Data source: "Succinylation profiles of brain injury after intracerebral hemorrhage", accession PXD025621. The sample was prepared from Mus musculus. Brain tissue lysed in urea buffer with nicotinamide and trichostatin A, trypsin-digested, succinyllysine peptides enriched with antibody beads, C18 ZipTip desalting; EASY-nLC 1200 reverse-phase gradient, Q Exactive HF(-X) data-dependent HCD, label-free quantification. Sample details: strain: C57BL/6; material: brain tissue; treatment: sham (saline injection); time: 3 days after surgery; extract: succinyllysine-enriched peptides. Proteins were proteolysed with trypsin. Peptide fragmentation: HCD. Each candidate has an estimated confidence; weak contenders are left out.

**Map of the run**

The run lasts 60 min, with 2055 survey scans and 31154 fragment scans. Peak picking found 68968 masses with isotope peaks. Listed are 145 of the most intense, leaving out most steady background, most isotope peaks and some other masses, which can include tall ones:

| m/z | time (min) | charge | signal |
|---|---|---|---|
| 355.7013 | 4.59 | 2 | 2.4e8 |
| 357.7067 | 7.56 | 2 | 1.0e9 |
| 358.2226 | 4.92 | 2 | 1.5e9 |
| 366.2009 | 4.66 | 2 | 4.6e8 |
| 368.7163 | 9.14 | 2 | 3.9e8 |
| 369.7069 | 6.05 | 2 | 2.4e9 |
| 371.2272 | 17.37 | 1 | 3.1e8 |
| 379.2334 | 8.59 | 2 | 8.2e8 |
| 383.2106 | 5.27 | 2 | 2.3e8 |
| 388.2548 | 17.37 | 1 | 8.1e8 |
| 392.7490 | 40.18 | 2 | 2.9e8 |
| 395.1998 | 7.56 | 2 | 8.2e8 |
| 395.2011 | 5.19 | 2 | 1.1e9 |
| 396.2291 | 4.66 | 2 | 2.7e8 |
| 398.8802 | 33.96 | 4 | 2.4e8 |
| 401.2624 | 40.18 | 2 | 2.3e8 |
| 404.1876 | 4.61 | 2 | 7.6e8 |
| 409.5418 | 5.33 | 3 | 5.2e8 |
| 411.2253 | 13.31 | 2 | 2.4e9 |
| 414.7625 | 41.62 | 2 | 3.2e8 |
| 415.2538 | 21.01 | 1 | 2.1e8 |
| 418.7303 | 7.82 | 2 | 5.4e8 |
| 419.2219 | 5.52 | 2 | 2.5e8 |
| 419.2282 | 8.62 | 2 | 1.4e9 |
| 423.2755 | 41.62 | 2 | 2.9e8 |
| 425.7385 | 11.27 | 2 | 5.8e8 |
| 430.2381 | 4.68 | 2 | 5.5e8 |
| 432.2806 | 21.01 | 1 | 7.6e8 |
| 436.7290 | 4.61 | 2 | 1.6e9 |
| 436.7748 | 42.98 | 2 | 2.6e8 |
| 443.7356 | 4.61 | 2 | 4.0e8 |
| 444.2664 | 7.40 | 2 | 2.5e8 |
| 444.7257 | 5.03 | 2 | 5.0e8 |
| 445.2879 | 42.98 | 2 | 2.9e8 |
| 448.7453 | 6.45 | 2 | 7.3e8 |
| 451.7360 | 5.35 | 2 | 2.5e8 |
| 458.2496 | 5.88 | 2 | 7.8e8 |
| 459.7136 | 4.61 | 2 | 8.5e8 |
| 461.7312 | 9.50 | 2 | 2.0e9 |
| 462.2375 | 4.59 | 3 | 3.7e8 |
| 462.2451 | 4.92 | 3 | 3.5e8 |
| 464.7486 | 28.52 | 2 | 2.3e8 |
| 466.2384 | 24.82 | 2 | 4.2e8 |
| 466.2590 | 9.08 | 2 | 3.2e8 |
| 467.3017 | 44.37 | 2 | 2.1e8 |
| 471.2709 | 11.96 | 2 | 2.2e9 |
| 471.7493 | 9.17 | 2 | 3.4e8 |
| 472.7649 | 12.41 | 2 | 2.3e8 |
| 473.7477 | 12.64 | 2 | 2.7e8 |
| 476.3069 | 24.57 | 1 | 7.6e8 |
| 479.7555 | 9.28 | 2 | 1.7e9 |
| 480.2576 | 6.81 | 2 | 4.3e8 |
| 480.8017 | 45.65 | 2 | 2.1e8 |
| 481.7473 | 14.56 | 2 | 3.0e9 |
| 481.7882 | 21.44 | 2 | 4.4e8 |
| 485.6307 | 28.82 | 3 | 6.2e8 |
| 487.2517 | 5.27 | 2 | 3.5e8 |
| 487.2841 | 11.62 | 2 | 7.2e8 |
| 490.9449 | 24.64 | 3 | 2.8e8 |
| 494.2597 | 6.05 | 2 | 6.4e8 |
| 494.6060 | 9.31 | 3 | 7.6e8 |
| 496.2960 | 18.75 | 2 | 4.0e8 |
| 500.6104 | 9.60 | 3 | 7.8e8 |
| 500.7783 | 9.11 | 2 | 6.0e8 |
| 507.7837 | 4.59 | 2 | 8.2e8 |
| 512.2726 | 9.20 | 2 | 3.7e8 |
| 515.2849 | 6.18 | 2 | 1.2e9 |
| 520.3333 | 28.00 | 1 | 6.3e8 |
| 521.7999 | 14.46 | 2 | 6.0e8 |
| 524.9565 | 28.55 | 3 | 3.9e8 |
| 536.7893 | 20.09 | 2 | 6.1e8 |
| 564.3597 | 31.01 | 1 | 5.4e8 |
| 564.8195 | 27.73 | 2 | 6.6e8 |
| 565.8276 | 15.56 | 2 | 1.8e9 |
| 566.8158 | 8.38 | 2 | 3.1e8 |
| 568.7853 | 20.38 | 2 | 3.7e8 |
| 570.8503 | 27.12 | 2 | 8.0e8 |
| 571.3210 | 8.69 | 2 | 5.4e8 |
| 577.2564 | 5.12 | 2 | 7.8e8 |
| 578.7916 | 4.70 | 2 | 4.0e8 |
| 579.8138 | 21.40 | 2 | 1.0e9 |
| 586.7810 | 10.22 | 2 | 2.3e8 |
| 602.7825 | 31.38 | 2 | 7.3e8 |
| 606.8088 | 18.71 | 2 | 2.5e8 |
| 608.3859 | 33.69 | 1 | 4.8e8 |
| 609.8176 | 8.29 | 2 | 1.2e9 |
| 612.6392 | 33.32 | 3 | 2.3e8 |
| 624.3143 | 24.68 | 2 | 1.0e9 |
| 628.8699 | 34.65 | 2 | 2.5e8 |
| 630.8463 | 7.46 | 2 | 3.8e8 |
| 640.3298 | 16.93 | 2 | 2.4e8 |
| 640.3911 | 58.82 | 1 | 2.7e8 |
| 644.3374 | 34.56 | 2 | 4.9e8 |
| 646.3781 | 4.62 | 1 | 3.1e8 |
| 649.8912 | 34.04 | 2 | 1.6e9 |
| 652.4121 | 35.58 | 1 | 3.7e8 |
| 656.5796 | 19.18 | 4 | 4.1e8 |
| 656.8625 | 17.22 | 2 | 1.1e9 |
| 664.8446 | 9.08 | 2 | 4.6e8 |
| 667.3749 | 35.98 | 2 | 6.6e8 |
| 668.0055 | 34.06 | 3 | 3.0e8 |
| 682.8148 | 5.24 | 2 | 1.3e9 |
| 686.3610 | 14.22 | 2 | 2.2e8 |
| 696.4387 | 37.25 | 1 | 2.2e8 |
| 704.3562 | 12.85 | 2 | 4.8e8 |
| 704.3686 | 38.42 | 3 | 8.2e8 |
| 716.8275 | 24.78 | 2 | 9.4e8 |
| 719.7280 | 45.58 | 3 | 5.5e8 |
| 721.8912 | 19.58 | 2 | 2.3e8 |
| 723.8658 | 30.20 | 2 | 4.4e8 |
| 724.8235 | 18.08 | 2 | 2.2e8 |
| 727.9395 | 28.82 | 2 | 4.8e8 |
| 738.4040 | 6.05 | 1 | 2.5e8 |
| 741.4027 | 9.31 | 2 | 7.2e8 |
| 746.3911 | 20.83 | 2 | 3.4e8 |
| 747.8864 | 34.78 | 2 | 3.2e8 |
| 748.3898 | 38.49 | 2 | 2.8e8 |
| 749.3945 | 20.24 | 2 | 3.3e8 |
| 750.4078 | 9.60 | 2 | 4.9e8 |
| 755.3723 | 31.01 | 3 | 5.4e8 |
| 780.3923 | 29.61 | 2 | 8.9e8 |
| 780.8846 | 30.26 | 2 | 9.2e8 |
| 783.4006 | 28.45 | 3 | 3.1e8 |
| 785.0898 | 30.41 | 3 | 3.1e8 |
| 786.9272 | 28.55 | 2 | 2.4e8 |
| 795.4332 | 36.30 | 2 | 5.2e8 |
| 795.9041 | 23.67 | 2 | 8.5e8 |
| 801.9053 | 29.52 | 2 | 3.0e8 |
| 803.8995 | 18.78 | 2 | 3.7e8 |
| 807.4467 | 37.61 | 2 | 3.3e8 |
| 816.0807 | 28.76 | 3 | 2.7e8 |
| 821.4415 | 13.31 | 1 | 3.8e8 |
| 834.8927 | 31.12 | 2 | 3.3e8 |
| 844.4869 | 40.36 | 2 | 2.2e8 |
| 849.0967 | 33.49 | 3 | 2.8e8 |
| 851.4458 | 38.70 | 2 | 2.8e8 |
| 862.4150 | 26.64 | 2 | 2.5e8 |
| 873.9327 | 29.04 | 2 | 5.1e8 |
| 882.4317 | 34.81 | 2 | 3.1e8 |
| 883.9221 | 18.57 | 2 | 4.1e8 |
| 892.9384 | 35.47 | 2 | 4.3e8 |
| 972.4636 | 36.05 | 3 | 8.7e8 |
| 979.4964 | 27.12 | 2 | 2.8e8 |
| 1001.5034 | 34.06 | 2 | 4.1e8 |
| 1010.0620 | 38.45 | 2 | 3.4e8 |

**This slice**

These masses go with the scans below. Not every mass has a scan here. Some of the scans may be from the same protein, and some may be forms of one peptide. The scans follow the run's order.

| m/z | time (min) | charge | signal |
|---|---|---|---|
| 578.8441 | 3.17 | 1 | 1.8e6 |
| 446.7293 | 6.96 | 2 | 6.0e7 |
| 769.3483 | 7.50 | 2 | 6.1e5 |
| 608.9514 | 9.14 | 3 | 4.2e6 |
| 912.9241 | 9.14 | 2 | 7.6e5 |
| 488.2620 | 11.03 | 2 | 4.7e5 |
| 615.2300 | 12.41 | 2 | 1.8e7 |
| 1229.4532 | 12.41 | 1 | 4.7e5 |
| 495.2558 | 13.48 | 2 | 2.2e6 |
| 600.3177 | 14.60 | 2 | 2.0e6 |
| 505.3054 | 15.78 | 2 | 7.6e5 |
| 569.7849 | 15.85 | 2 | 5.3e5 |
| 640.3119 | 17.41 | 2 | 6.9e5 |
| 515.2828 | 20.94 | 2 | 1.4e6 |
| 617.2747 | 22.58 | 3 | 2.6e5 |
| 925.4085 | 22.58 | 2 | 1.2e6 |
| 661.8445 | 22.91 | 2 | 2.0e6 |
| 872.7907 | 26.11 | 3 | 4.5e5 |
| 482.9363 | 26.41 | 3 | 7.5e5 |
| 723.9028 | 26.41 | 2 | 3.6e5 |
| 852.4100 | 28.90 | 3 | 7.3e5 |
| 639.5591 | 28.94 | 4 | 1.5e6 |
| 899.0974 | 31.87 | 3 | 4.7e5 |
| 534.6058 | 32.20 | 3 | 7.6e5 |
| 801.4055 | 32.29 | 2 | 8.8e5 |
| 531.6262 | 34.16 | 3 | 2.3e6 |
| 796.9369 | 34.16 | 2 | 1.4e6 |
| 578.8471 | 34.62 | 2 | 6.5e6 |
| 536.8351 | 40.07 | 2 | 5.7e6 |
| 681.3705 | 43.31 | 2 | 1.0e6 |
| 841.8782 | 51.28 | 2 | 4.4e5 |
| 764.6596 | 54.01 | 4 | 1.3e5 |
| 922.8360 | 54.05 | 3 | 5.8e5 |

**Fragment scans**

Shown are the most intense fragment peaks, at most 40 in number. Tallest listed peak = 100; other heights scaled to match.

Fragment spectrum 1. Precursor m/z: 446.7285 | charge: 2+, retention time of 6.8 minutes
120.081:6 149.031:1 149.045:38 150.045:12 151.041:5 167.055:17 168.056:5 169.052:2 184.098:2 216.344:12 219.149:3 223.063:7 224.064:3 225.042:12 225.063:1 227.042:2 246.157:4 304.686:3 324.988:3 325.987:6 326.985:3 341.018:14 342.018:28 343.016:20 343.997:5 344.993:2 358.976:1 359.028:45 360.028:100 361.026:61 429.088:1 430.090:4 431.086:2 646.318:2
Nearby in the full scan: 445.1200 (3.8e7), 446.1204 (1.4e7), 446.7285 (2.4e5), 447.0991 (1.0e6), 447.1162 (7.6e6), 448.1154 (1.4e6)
Interpretation: no reliable match

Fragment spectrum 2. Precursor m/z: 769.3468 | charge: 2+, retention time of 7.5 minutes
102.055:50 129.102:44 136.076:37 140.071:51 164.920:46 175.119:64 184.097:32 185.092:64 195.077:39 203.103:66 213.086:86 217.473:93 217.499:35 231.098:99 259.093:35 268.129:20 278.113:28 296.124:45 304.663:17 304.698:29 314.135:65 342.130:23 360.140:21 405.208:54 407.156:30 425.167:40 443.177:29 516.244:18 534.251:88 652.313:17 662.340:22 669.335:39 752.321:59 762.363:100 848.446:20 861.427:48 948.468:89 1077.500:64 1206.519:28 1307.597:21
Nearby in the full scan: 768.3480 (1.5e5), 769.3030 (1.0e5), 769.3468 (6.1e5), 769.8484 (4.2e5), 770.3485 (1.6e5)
Interpretation: ETTEESVK[Succinyl]ETER
Reliability: almost certain, 99%
Annotation:
102.055  a1
175.119  y1
203.103  a2
213.086  b2-H2O
231.098  b2
259.093  internal EE
314.135  b3-H2O
342.130  internal TEE-H2O
360.140  internal TEE
405.208  y3
443.177  b4-H2O
516.244  y4-H2O
534.251  y4
762.363  y5
861.427  y6
948.468  y7
1077.500  y8
1307.597  y10

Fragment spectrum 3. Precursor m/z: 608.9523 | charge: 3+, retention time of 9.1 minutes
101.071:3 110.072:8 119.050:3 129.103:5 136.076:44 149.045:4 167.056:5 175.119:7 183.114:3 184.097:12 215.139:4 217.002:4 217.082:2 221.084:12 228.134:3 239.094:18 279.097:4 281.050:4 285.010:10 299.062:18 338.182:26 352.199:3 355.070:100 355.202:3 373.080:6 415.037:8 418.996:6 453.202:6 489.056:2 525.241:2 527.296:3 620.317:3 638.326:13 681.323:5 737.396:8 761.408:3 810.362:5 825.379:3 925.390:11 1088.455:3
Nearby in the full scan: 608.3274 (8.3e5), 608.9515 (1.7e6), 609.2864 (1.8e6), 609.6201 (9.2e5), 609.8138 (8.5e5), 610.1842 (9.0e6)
Interpretation: ITHTGQVYDEK[Succinyl]DYR
Reliability: almost certain, 99%
Annotation:
101.071  imm(Q)
110.072  imm(H)
136.076  imm(Y)
175.119  y1
215.139  b2
338.182  y2
352.199  b3
620.317  b6-H2O
638.326  b6
681.323  y4
737.396  b7
810.362  y5
925.390  y6
1088.455  y7

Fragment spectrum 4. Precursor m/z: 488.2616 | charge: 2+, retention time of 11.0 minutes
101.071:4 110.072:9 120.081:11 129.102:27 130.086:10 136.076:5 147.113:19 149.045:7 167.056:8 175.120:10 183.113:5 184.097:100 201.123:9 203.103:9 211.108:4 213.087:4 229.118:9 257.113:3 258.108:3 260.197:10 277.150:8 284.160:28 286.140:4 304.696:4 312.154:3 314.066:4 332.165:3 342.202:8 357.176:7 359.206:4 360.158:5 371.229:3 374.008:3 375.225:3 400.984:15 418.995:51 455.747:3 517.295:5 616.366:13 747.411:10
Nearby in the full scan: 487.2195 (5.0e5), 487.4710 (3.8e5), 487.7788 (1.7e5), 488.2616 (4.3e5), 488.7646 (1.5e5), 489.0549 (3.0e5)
Interpretation: K[Succinyl]MVEQLK
Reliability: almost certain, 99%
Annotation:
101.071  imm(Q)
129.102  y1-H2O
130.086  y1-NH3
147.113  y1
201.123  a1
260.197  y2
332.165  a2
360.158  b2
371.229  y3-NH3
517.295  y4
616.366  y5
747.411  y6

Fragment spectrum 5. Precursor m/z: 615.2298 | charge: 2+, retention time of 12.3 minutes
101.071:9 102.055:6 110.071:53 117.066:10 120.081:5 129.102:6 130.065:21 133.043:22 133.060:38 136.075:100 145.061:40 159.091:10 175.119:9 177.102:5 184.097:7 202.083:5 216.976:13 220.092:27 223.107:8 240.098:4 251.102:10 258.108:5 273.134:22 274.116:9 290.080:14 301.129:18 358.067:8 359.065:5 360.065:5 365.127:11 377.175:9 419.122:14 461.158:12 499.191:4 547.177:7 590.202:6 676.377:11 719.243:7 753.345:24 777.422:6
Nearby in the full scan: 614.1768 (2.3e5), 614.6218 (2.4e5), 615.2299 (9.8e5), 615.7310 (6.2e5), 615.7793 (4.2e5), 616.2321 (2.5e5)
Interpretation: NWC[Carbamidomethyl]EEQYSGG
Reliability: almost certain, 99%
Annotation:
101.071  imm(Q)
102.055  imm(E)
117.066  internal SG-CO
133.043  imm(C(cam))
133.060  y2
136.075  imm(Y)
145.061  internal SG
159.091  imm(W)
202.083  y3-H2O
220.092  y3
223.107  internal YS-CO
240.098  internal EQ-H2O
251.102  internal YS
258.108  internal EQ
273.134  a2
290.080  internal C[Carbamidomethyl]E
301.129  b2
419.122  internal C[Carbamidomethyl]EE
461.158  b3
547.177  internal C[Carbamidomethyl]EEQ
590.202  b4
719.243  b5

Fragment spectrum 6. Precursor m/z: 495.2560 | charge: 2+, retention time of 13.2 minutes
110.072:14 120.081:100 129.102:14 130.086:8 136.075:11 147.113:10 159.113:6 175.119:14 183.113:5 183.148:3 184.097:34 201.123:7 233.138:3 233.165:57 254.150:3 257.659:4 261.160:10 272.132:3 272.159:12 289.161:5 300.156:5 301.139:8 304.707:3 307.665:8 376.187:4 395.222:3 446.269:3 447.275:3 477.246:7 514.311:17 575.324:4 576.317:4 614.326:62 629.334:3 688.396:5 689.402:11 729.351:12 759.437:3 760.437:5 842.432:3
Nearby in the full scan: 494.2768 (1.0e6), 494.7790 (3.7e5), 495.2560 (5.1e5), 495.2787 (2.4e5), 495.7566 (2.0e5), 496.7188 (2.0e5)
Interpretation: FLDPK[Succinyl]NR
Reliability: almost certain, 98%
Annotation:
120.081  imm(F)
175.119  y1
233.165  a2
261.160  b2
272.132  y2-NH3
289.161  y2
307.665  y4^2
376.187  b3
614.326  y4
729.351  y5
842.432  y6

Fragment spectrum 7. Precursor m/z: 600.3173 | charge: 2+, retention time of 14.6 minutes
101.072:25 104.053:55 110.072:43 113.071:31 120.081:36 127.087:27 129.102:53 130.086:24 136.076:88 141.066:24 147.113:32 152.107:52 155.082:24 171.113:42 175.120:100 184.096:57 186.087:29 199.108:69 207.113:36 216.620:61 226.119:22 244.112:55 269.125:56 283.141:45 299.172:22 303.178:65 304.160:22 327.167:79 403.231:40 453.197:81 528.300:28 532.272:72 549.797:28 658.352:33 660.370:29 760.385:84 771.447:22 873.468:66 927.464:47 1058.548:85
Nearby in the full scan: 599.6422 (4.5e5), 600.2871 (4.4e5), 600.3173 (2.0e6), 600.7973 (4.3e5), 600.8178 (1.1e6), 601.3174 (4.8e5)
Interpretation: none found

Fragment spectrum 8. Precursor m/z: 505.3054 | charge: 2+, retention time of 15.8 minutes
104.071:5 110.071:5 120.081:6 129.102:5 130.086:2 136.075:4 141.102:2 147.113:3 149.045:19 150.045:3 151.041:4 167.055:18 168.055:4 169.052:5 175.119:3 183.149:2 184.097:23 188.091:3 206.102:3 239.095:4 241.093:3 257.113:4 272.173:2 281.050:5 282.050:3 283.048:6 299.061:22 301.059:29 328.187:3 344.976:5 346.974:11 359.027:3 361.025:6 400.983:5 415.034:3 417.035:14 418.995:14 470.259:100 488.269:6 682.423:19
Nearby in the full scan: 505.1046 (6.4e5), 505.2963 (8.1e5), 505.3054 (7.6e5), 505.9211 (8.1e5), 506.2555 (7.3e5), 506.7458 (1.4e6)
Interpretation: VK[Succinyl]PIVTPR
Reliability: highly likely, 90%
Annotation:
175.119  y1
272.173  y2
328.187  b2
682.423  y6

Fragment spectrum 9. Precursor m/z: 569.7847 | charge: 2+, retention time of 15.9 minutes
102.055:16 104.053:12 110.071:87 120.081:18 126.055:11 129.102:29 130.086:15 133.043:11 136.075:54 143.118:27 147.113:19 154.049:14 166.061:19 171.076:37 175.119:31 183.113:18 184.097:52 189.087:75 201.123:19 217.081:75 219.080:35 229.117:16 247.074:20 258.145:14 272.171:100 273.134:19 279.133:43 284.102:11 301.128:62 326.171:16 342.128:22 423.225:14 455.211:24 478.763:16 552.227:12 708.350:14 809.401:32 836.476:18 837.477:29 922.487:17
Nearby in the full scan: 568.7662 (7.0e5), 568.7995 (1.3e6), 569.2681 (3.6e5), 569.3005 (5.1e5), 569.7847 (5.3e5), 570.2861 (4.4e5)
Interpretation: SELTGK[Succinyl]FEK
Reliability: almost certain, 99%
Annotation:
102.055  imm(E)
120.081  imm(F)
129.102  y1-H2O
130.086  y1-NH3
147.113  y1
189.087  a2
217.081  b2
258.145  y2-H2O
326.171  y4^2
423.225  y3
708.350  y5
809.401  y6
922.487  y7

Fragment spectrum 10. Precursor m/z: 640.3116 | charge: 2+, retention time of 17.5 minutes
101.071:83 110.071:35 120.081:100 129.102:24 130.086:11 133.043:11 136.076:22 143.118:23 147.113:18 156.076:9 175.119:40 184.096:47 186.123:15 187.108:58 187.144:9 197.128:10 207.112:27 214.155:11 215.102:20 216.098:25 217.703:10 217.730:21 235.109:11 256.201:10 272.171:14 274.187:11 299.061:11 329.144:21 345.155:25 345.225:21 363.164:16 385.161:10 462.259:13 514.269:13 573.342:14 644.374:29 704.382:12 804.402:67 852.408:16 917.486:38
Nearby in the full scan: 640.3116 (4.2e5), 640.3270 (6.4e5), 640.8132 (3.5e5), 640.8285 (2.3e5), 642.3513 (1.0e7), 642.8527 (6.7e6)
Interpretation: DVNVNFEK[Succinyl]SK
Reliability: almost certain, 99%
Annotation:
120.081  imm(F)
129.102  y1-H2O
130.086  y1-NH3
147.113  y1
187.108  a2
215.102  b2
329.144  b3
462.259  y3
852.408  y6

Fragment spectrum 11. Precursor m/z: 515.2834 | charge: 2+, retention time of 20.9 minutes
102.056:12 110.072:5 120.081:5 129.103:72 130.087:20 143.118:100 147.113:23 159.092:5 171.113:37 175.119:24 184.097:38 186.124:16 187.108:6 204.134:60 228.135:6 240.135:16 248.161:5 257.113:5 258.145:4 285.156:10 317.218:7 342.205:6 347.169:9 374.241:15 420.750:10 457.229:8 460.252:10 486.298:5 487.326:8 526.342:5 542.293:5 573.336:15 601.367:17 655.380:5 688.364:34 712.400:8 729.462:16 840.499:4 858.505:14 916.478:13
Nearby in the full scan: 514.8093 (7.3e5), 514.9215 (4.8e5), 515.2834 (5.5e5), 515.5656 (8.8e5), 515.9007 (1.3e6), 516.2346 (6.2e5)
Interpretation: IK[Succinyl]DILGDR
Reliability: almost certain, 99%
Annotation:
175.119  y1
342.205  b2
347.169  y3
457.229  b3
460.252  y4
573.336  y5
688.364  y6
916.478  y7

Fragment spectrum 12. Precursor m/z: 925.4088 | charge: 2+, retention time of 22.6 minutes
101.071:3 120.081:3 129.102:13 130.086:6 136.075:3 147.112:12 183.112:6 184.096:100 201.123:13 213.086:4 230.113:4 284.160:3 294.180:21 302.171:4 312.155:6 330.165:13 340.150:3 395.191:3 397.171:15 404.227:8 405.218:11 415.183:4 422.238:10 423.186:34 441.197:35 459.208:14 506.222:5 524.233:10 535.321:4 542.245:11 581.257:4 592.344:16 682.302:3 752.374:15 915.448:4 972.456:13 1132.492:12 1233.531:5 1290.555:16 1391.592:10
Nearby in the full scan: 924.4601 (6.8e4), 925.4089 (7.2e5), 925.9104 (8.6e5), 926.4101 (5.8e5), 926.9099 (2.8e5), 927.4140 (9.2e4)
Interpretation: ETK[Succinyl]TGTC[Carbamidomethyl]GYC[Carbamidomethyl]GLQFK
Reliability: almost certain, 99%
Annotation:
101.071  imm(Q)
120.081  imm(F)
129.102  y1-H2O
130.086  y1-NH3
136.075  imm(Y)
147.112  y1
213.086  b2-H2O
294.180  y2
302.171  internal TK[Succinyl]-CO
312.155  internal TK[Succinyl]-H2O
330.165  internal TK[Succinyl]
404.227  y3-H2O
422.238  y3
441.197  b3-H2O
459.208  b3
535.321  y4
542.245  b4-H2O
592.344  y5
752.374  y6
972.456  y8
1132.492  y9
1233.531  y10
1290.555  y11
1391.592  y12

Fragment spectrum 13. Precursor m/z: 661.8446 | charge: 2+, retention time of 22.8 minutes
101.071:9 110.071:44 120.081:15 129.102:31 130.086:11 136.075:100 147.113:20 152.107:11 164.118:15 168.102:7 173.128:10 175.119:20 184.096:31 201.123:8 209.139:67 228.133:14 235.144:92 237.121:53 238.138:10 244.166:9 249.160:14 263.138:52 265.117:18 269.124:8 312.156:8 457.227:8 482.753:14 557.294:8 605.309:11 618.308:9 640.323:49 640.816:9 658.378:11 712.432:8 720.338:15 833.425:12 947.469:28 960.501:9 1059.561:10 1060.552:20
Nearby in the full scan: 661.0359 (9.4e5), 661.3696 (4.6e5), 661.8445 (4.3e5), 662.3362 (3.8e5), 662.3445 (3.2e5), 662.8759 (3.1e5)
Interpretation: VYINLDK[Succinyl]ETK
Reliability: almost certain, 99%
Annotation:
129.102  y1-H2O
130.086  y1-NH3
136.075  imm(Y)
147.113  y1
228.133  internal IN
235.144  a2
263.138  b2
457.227  internal LDK[Succinyl]
605.309  y4
720.338  y5
833.425  y6
947.469  y7
1060.552  y8

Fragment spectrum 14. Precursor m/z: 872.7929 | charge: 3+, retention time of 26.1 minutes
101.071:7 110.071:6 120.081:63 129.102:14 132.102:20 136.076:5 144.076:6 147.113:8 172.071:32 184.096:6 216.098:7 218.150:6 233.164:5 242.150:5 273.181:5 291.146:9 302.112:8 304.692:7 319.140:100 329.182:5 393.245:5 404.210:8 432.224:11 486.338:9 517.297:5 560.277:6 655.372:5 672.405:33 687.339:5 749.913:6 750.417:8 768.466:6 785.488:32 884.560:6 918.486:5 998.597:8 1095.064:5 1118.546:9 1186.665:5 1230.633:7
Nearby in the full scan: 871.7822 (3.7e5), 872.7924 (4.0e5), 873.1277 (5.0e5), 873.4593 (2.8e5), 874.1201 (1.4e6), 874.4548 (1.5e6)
Interpretation: unidentified

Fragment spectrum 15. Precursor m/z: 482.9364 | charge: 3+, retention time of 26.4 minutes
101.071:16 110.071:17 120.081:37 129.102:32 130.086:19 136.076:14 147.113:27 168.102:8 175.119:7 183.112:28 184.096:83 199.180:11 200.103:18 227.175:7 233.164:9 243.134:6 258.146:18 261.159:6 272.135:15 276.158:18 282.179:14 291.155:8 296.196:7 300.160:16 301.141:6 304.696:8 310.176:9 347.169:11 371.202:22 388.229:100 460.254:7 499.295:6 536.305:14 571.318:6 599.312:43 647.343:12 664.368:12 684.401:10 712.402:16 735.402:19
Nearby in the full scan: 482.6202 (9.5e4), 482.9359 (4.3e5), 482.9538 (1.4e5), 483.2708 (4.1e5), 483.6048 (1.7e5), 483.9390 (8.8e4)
Interpretation: RDVK[Succinyl]LAQFIEK
Reliability: almost certain, 99%
Annotation:
101.071  imm(Q)
120.081  imm(F)
129.102  y1-H2O
130.086  y1-NH3
147.113  y1
258.146  y2-H2O
272.135  b2
276.158  y2
291.155  b4-H2O^2
300.160  b4^2
347.169  internal AQF
371.202  b3
460.254  internal LAQF
536.305  y4
571.318  a4
599.312  b4
647.343  y5-NH3
664.368  y5
684.401  a5
712.402  b5
735.402  y6

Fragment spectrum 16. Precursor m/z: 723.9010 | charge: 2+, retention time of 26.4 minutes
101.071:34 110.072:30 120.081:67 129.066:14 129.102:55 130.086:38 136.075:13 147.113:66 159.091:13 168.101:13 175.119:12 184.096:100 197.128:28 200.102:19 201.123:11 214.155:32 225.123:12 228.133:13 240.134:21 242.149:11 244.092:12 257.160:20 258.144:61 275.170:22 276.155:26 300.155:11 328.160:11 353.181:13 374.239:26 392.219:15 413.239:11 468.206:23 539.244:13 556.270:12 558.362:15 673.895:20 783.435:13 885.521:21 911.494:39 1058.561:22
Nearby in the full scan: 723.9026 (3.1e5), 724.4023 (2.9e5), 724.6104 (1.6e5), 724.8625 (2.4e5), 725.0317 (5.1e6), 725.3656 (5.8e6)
Interpretation: RDVK[Succinyl]LAQFIEK
Reliability: almost certain, 99%
Annotation:
101.071  imm(Q)
120.081  imm(F)
129.102  y1-H2O
130.086  y1-NH3
147.113  y1
258.144  y2-H2O
276.155  y2
392.219  b6^2
413.239  internal K[Succinyl]LA
783.435  b6
911.494  b7
1058.561  b8

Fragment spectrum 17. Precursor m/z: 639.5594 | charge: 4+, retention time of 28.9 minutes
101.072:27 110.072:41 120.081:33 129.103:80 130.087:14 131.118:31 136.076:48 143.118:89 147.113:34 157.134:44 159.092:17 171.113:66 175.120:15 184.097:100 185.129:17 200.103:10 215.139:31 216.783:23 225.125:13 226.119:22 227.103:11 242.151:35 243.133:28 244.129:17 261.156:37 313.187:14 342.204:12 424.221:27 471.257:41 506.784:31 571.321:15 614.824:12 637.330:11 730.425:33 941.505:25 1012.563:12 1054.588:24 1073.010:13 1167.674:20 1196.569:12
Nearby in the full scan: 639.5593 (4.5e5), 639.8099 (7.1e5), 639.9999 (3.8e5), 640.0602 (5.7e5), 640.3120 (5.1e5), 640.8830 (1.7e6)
Interpretation: VALQAEK[Succinyl]MNHHPEWFNVYNK
Reliability: highly likely, 90%
Annotation:
101.072  imm(Q)
110.072  imm(H)
120.081  imm(F)
129.103  y1-H2O
130.087  y1-NH3
136.076  imm(Y)
143.118  a2
147.113  y1
159.092  imm(W)
171.113  b2
244.129  y2-NH3
261.156  y2
313.187  internal ALQ
424.221  y3
637.330  y5
1196.569  y9

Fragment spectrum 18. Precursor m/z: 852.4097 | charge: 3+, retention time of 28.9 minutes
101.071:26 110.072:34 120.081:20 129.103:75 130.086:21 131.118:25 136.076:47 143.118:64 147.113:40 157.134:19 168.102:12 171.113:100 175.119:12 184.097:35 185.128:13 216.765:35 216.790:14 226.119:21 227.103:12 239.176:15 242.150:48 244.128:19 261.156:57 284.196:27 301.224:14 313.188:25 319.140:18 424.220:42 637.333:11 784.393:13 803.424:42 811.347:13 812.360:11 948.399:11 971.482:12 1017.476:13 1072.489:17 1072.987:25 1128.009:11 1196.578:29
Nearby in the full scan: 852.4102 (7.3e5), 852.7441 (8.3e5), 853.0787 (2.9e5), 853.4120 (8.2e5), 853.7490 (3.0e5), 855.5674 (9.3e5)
Same neutral mass as scan 17, in a different charge state and at about the same time. The peaks in common include scan 17's b2, y1, y2, y3, y5 and y9.
Interpretation: VALQAEK[Succinyl]MNHHPEWFNVYNK
Reliability: almost certain, 99%
Annotation:
101.071  imm(Q)
110.072  imm(H)
120.081  imm(F)
129.103  y1-H2O
130.086  y1-NH3
136.076  imm(Y)
143.118  a2
147.113  y1
157.134  internal AL-CO
171.113  b2
185.128  internal AL
227.103  internal PE
242.150  internal LQ
244.128  y2-NH3
261.156  y2
284.196  b3
313.188  internal ALQ
424.220  y3
637.333  y5
784.393  y6
971.482  b8
1072.489  y16^2
1072.987  y16^2 iso1
1128.009  y17-NH3^2
1196.578  y9

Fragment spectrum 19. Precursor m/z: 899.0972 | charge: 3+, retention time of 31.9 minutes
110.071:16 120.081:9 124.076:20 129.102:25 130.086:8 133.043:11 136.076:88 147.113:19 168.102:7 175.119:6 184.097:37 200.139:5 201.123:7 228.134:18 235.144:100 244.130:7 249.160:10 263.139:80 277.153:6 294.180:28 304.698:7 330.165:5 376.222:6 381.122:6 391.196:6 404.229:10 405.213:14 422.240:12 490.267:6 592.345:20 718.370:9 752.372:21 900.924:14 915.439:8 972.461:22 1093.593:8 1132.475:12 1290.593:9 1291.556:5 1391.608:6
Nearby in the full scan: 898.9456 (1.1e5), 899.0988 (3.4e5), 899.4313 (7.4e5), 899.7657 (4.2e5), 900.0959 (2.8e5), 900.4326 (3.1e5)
Relative to scan 12, the neutral mass is about 845.47 Da heavier. Recurring here: that scan's y1, y2, y3, y5, y6, y8 and y12.
Interpretation: VYINLDK[Succinyl]ETKTGTC[Carbamidomethyl]GYC[Carbamidomethyl]GLQFK
Reliability: about even, 55%
Alternatives: VYINLDKETK[Succinyl]TGTC[Carbamidomethyl]GYC[Carbamidomethyl]GLQFK (about even, 45%)
Annotation (best match):
120.081  imm(F)
129.102  y1-H2O
130.086  y1-NH3
133.043  imm(C(cam))
136.076  imm(Y)
147.113  y1
200.139  internal IN-CO
228.134  internal IN
235.144  a2
263.139  b2
277.153  y2-NH3
294.180  y2
376.222  b3
381.122  internal C[Carbamidomethyl]GY
391.196  internal YIN
404.229  y3-H2O
405.213  y3-NH3
422.240  y3
490.267  b4
592.345  y5
718.370  b6
752.372  y6
915.439  y7
972.461  y8
1391.608  y12

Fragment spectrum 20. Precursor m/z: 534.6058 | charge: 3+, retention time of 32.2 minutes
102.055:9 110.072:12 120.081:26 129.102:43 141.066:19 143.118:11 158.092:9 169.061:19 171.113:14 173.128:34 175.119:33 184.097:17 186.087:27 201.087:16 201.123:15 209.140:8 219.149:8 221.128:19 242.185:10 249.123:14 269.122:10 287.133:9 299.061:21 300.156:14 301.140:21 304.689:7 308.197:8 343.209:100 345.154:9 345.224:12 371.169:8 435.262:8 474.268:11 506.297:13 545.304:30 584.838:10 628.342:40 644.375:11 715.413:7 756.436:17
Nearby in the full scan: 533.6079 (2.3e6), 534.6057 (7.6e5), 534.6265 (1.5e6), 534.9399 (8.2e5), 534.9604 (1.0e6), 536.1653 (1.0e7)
Interpretation: SLEAEK[Succinyl]EAVAEAVR
Reliability: almost certain, 99%
Annotation:
102.055  imm(E)
158.092  y1-NH3
173.128  a2
175.119  y1
201.123  b2
300.156  internal EAV
345.224  y3
371.169  b6-NH3^2
474.268  y4
545.304  y5
644.375  y6
715.413  y7
Probable co-eluting peptide: ANTFVAELKGLDPAR (3+, m/z 534.63): b2 186.087, b3 287.133, y3 343.209, y6 628.342, y7 756.436

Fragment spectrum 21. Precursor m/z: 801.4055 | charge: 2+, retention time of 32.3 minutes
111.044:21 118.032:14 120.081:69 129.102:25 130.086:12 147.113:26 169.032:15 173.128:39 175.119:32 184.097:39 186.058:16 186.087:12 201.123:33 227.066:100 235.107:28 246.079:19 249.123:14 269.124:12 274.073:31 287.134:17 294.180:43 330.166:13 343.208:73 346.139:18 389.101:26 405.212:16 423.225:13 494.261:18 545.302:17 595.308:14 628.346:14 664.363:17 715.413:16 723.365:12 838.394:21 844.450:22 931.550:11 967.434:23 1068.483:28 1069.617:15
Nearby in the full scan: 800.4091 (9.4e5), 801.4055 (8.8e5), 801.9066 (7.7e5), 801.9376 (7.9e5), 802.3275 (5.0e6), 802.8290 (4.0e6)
The same neutral mass as scan 20, in a different charge state and at about the same time. Shared peaks include that scan's b2, y1, y5 and y7.
Interpretation: SLEAEK[Succinyl]EAVAEAVR
Reliability: highly likely, 90%
Annotation:
173.128  a2
175.119  y1
201.123  b2
330.166  b3
545.302  y5
715.413  y7
844.450  y8

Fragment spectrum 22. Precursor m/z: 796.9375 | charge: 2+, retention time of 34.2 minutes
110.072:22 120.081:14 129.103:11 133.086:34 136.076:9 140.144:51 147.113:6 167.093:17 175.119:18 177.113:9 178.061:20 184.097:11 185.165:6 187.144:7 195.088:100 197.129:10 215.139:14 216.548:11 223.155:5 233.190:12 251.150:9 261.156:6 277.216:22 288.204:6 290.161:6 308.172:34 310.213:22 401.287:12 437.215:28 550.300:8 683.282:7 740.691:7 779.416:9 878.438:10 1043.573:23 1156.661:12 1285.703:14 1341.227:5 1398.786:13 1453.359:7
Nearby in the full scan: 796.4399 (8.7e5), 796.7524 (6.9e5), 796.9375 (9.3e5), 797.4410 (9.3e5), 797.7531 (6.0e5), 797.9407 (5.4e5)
Interpretation: GHLEIGEK[Succinyl]LDIIR
Reliability: almost certain, 99%
Annotation:
110.072  imm(H)
167.093  a2
175.119  y1
195.088  b2
223.155  internal HL-CO
251.150  internal HL
288.204  y2
290.161  b3-H2O
308.172  b3
401.287  y3
437.215  b4
550.300  b5
1043.573  y8
1156.661  y9
1285.703  y10
1398.786  y11

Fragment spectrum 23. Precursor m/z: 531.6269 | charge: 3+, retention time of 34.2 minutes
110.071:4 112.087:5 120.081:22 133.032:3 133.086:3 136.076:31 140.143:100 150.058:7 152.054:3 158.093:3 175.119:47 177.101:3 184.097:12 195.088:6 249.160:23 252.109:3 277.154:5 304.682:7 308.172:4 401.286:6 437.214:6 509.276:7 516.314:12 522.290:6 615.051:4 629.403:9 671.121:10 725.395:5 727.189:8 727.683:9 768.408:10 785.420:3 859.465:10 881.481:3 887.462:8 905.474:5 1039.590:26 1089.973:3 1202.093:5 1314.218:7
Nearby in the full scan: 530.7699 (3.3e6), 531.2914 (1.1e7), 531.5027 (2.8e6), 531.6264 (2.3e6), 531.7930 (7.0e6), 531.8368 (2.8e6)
The same neutral mass as scan 22, in a different charge state and at about the same time. Recurring here: scan 22's b2, b3, b4, y1 and y3.
Interpretation: GHLEIGEK[Succinyl]LDIIR
Reliability: almost certain, 99%
Annotation:
110.071  imm(H)
112.087  imm(R-NH3)
158.093  y1-NH3
175.119  y1
195.088  b2
308.172  b3
401.286  y3
437.214  b4
516.314  y4
522.290  y8^2
629.403  y5

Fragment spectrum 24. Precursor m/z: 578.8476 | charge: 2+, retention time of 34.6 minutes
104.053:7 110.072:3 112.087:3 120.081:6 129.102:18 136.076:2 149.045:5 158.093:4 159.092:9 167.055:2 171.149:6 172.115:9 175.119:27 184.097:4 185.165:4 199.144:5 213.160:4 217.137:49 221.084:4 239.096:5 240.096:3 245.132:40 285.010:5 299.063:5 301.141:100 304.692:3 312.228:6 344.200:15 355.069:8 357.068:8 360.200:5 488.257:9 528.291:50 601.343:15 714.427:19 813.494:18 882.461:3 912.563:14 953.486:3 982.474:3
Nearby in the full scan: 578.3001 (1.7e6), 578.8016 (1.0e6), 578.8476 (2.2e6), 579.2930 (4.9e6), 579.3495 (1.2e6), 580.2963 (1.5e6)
Interpretation: MLVVLLQANR
Reliability: almost certain, 99%
Annotation:
104.053  imm(M)
112.087  imm(R-NH3)
158.093  y1-NH3
171.149  internal VV-CO
175.119  y1
185.165  internal LV-CO
199.144  internal VV
213.160  internal LV
217.137  a2
245.132  b2
312.228  internal LVV
344.200  b3
360.200  y3
488.257  y4
601.343  y5
714.427  y6
813.494  y7
912.563  y8

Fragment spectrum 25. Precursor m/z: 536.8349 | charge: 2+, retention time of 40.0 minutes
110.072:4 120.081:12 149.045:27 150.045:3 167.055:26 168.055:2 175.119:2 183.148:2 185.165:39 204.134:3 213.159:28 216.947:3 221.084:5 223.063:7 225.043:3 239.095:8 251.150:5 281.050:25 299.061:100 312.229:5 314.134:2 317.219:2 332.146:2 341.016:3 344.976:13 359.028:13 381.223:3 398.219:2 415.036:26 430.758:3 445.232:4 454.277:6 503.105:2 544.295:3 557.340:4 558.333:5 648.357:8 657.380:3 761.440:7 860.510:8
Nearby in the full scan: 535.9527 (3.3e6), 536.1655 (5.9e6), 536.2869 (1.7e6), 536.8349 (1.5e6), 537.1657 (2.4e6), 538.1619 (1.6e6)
Interpretation: no confident match

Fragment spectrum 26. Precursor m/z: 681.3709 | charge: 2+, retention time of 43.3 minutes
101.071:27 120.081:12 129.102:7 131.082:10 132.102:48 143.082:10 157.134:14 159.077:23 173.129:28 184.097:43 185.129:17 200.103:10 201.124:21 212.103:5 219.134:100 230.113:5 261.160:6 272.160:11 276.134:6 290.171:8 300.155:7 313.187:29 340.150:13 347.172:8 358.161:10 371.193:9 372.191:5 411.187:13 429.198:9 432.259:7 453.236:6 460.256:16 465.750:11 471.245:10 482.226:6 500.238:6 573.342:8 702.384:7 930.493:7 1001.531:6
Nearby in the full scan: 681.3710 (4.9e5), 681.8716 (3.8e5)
Interpretation: LAQFIEK[Succinyl]AAASL
Reliability: almost certain, 99%
Annotation:
101.071  imm(Q)
120.081  imm(F)
131.082  internal AS-CO
132.102  y1
143.082  internal AA
157.134  a2
159.077  internal AS
185.129  b2
200.103  internal AQ
201.124  y2-H2O
212.103  internal AAS-H2O
219.134  y2
230.113  internal AAS
261.160  internal FI
272.160  y3-H2O
276.134  internal QF
290.171  y3
300.155  internal K[Succinyl]A
313.187  b3
340.150  internal EK[Succinyl]-H2O
347.172  internal AQF
358.161  internal EK[Succinyl]
371.193  internal K[Succinyl]AA
411.187  internal EK[Succinyl]A-H2O
429.198  internal EK[Succinyl]A
432.259  a4
453.236  internal IEK[Succinyl]-H2O
460.256  b4
465.750  b7^2
471.245  internal IEK[Succinyl]
500.238  internal EK[Succinyl]AA
573.342  b5
702.384  b6
930.493  b7
1001.531  b8

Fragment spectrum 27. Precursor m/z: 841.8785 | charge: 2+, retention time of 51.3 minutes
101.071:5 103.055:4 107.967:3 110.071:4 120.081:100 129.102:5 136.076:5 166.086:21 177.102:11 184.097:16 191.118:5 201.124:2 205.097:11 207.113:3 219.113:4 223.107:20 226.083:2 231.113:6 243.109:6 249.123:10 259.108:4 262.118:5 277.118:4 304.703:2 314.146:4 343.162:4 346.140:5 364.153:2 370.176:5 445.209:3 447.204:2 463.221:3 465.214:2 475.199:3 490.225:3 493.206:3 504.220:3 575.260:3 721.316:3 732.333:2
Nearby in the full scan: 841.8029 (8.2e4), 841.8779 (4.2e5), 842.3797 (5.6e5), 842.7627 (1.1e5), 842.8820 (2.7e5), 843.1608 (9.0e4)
Interpretation: EFSFK[Succinyl]NFNQAFGF
Reliability: about even, 40%
Annotation:
101.071  imm(Q)
120.081  imm(F)
166.086  y1
191.118  internal AF-CO
205.097  y2-H2O
219.113  internal AF
223.107  y2
243.109  internal NQ
249.123  a2
259.108  b2-H2O
262.118  internal NF
277.118  b2
314.146  internal NQA
343.162  internal K[Succinyl]N
346.140  b3-H2O
364.153  b3
370.176  y3
445.209  internal SFK[Succinyl]-H2O
463.221  internal SFK[Succinyl]
493.206  b4-H2O
504.220  internal NFNQ
721.316  b5-H2O

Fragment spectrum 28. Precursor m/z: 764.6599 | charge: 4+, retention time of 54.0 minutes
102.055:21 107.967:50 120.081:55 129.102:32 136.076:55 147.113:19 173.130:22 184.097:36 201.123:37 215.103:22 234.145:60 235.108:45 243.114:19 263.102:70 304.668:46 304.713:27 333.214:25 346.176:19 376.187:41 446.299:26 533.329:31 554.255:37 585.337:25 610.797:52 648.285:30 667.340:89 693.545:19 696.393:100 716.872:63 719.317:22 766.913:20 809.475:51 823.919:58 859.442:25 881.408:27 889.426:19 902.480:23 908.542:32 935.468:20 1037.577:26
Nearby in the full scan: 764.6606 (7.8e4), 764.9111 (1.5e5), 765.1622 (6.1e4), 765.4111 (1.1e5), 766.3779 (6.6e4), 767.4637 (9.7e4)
Interpretation: LLC[Carbamidomethyl]HGHYPEILVVDATSLEVLYSLVSK
Reliability: almost certain, 99%
Annotation:
102.055  imm(E)
129.102  y1-H2O
136.076  imm(Y)
147.113  y1
173.130  internal SL-CO
201.123  internal SL
215.103  internal VD
234.145  y2
333.214  y3
446.299  y4
533.329  y5
554.255  b9^2
610.797  b10^2
667.340  b11^2
696.393  y6
716.872  b12^2
809.475  y7
823.919  b14^2
859.442  b15^2
881.408  b7
908.542  y8
1037.577  y9

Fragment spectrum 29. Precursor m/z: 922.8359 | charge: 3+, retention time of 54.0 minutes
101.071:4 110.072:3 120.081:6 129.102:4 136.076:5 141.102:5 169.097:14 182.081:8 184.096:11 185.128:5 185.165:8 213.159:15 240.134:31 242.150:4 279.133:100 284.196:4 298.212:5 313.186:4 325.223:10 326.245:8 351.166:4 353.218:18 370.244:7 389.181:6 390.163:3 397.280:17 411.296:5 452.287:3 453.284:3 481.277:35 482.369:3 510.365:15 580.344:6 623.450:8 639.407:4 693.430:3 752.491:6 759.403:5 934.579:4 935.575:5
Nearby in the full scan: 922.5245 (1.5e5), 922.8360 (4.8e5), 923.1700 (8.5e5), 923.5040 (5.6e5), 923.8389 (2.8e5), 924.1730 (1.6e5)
Interpretation: VLIALLESNQQK[Succinyl]DGSVLVPAALQPY
Reliability: about even, 40%
Annotation:
101.071  imm(Q)
136.076  imm(Y)
141.102  internal PA-CO
169.097  internal PA
182.081  y1
185.128  internal IA
185.165  a2
213.159  b2
240.134  internal PAA
242.150  internal LQ
279.133  y2
298.212  internal LIA
313.186  internal ALQ
326.245  b3
353.218  internal PAAL
389.181  y3-H2O
390.163  y3-NH3
397.280  b4
411.296  internal LIAL
481.277  internal PAALQ
482.369  a5
510.365  b5
623.450  b6
752.491  b7
759.403  y7

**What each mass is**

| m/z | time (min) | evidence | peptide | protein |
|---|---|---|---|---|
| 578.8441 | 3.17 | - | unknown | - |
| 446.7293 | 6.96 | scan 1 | unknown | - |
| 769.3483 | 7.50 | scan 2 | ETTEESVK[Succinyl]ETER | Gda |
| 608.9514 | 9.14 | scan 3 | ITHTGQVYDEK[Succinyl]DYR | Ndufs6 |
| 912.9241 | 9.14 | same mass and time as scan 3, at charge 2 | ITHTGQVYDEK[Succinyl]DYR | Ndufs6 |
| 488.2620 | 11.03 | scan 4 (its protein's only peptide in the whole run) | K[Succinyl]MVEQLK | Gng3 (rests on one peptide) |
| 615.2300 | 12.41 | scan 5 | NWC[Carbamidomethyl]EEQYSGG | Maob (or a close relative) |
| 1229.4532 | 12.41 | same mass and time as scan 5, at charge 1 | NWC[Carbamidomethyl]EEQYSGG | Maob (or a close relative) |
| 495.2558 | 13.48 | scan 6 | FLDPK[Succinyl]NR | Capza2 |
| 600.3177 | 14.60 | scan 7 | unknown | - |
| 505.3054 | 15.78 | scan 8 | VK[Succinyl]PIVTPR | Gda |
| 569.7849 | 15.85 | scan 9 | SELTGK[Succinyl]FEK | Anxa5 |
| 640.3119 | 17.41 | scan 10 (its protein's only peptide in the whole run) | DVNVNFEK[Succinyl]SK | Ptges3 (rests on one peptide) |
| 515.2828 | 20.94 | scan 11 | IK[Succinyl]DILGDR | Maob |
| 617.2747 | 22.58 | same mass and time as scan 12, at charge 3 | ETK[Succinyl]TGTC[Carbamidomethyl]GYC[Carbamidomethyl]GLQFK | Ndufs6 |
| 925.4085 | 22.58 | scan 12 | ETK[Succinyl]TGTC[Carbamidomethyl]GYC[Carbamidomethyl]GLQFK | Ndufs6 |
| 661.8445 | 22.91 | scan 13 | VYINLDK[Succinyl]ETK | Ndufs6 |
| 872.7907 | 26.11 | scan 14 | unknown | - |
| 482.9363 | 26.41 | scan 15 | RDVK[Succinyl]LAQFIEK | Pcbd2 |
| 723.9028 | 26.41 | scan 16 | RDVK[Succinyl]LAQFIEK | Pcbd2 |
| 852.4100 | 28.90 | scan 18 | VALQAEK[Succinyl]MNHHPEWFNVYNK | Pcbd2 |
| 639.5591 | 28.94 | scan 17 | VALQAEK[Succinyl]MNHHPEWFNVYNK | Pcbd2 |
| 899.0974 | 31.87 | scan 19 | VYINLDK[Succinyl]ETKTGTC[Carbamidomethyl]GYC[Carbamidomethyl]GLQFK (site uncertain) | Ndufs6 |
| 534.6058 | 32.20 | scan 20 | SLEAEK[Succinyl]EAVAEAVR | Sars2 |
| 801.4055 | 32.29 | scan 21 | SLEAEK[Succinyl]EAVAEAVR | Sars2 |
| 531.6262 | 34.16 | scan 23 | GHLEIGEK[Succinyl]LDIIR | Sars2 |
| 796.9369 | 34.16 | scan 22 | GHLEIGEK[Succinyl]LDIIR | Sars2 |
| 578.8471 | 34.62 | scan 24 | MLVVLLQANR | Anxa5 |
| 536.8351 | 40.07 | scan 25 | unknown | - |
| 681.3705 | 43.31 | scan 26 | LAQFIEK[Succinyl]AAASL | Pcbd2 |
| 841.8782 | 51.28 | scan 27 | EFSFK[Succinyl]NFNQAFGF (only a guess) | Pcbd2, if the peptide is right |
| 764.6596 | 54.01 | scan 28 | LLC[Carbamidomethyl]HGHYPEILVVDATSLEVLYSLVSK | Wdr7 |
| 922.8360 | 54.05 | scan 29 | VLIALLESNQQK[Succinyl]DGSVLVPAALQPY (only a guess) | Sars2, if the peptide is right |

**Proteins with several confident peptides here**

- Scans 2 and 8: 2 peptides of Guanine deaminase (Gda, Q9R111). These scans cover residues 182-193 and 206-213 of its 454 residues.
- Scans 3, 12, 13 and 19: 4 peptides of NADH dehydrogenase [ubiquinone] iron-sulfur protein 6, mitochondrial (Ndufs6, P52503). These scans cover residues 31-44 and 91-112 of its 116 residues.
- Scans 5 and 11: 2 peptides of Amine oxidase [flavin-containing] B (Maob, Q8BW75). These scans cover residues 221-228 and 387-396 of its 520 residues. 1 of the peptides could also come from a close relative.
- Scans 9 and 24: 2 peptides of Annexin A5 (Anxa5, P48036). These scans cover residues 69-77 and 150-159 of its 319 residues.
- Scans 15, 16, 17, 18 and 26: 3 peptides of Pterin-4-alpha-carbinolamine dehydratase 2 (Pcbd2, Q9CZL5). These scans cover residues 86-105 and 121-136 of its 136 residues. Scan 27 may belong here too.
- Scans 20, 21, 22 and 23: 2 peptides of Serine--tRNA ligase, mitochondrial (Sars2, Q9JJL8). These scans cover residues 105-118 and 204-216 of its 518 residues. Scan 29 may belong here too.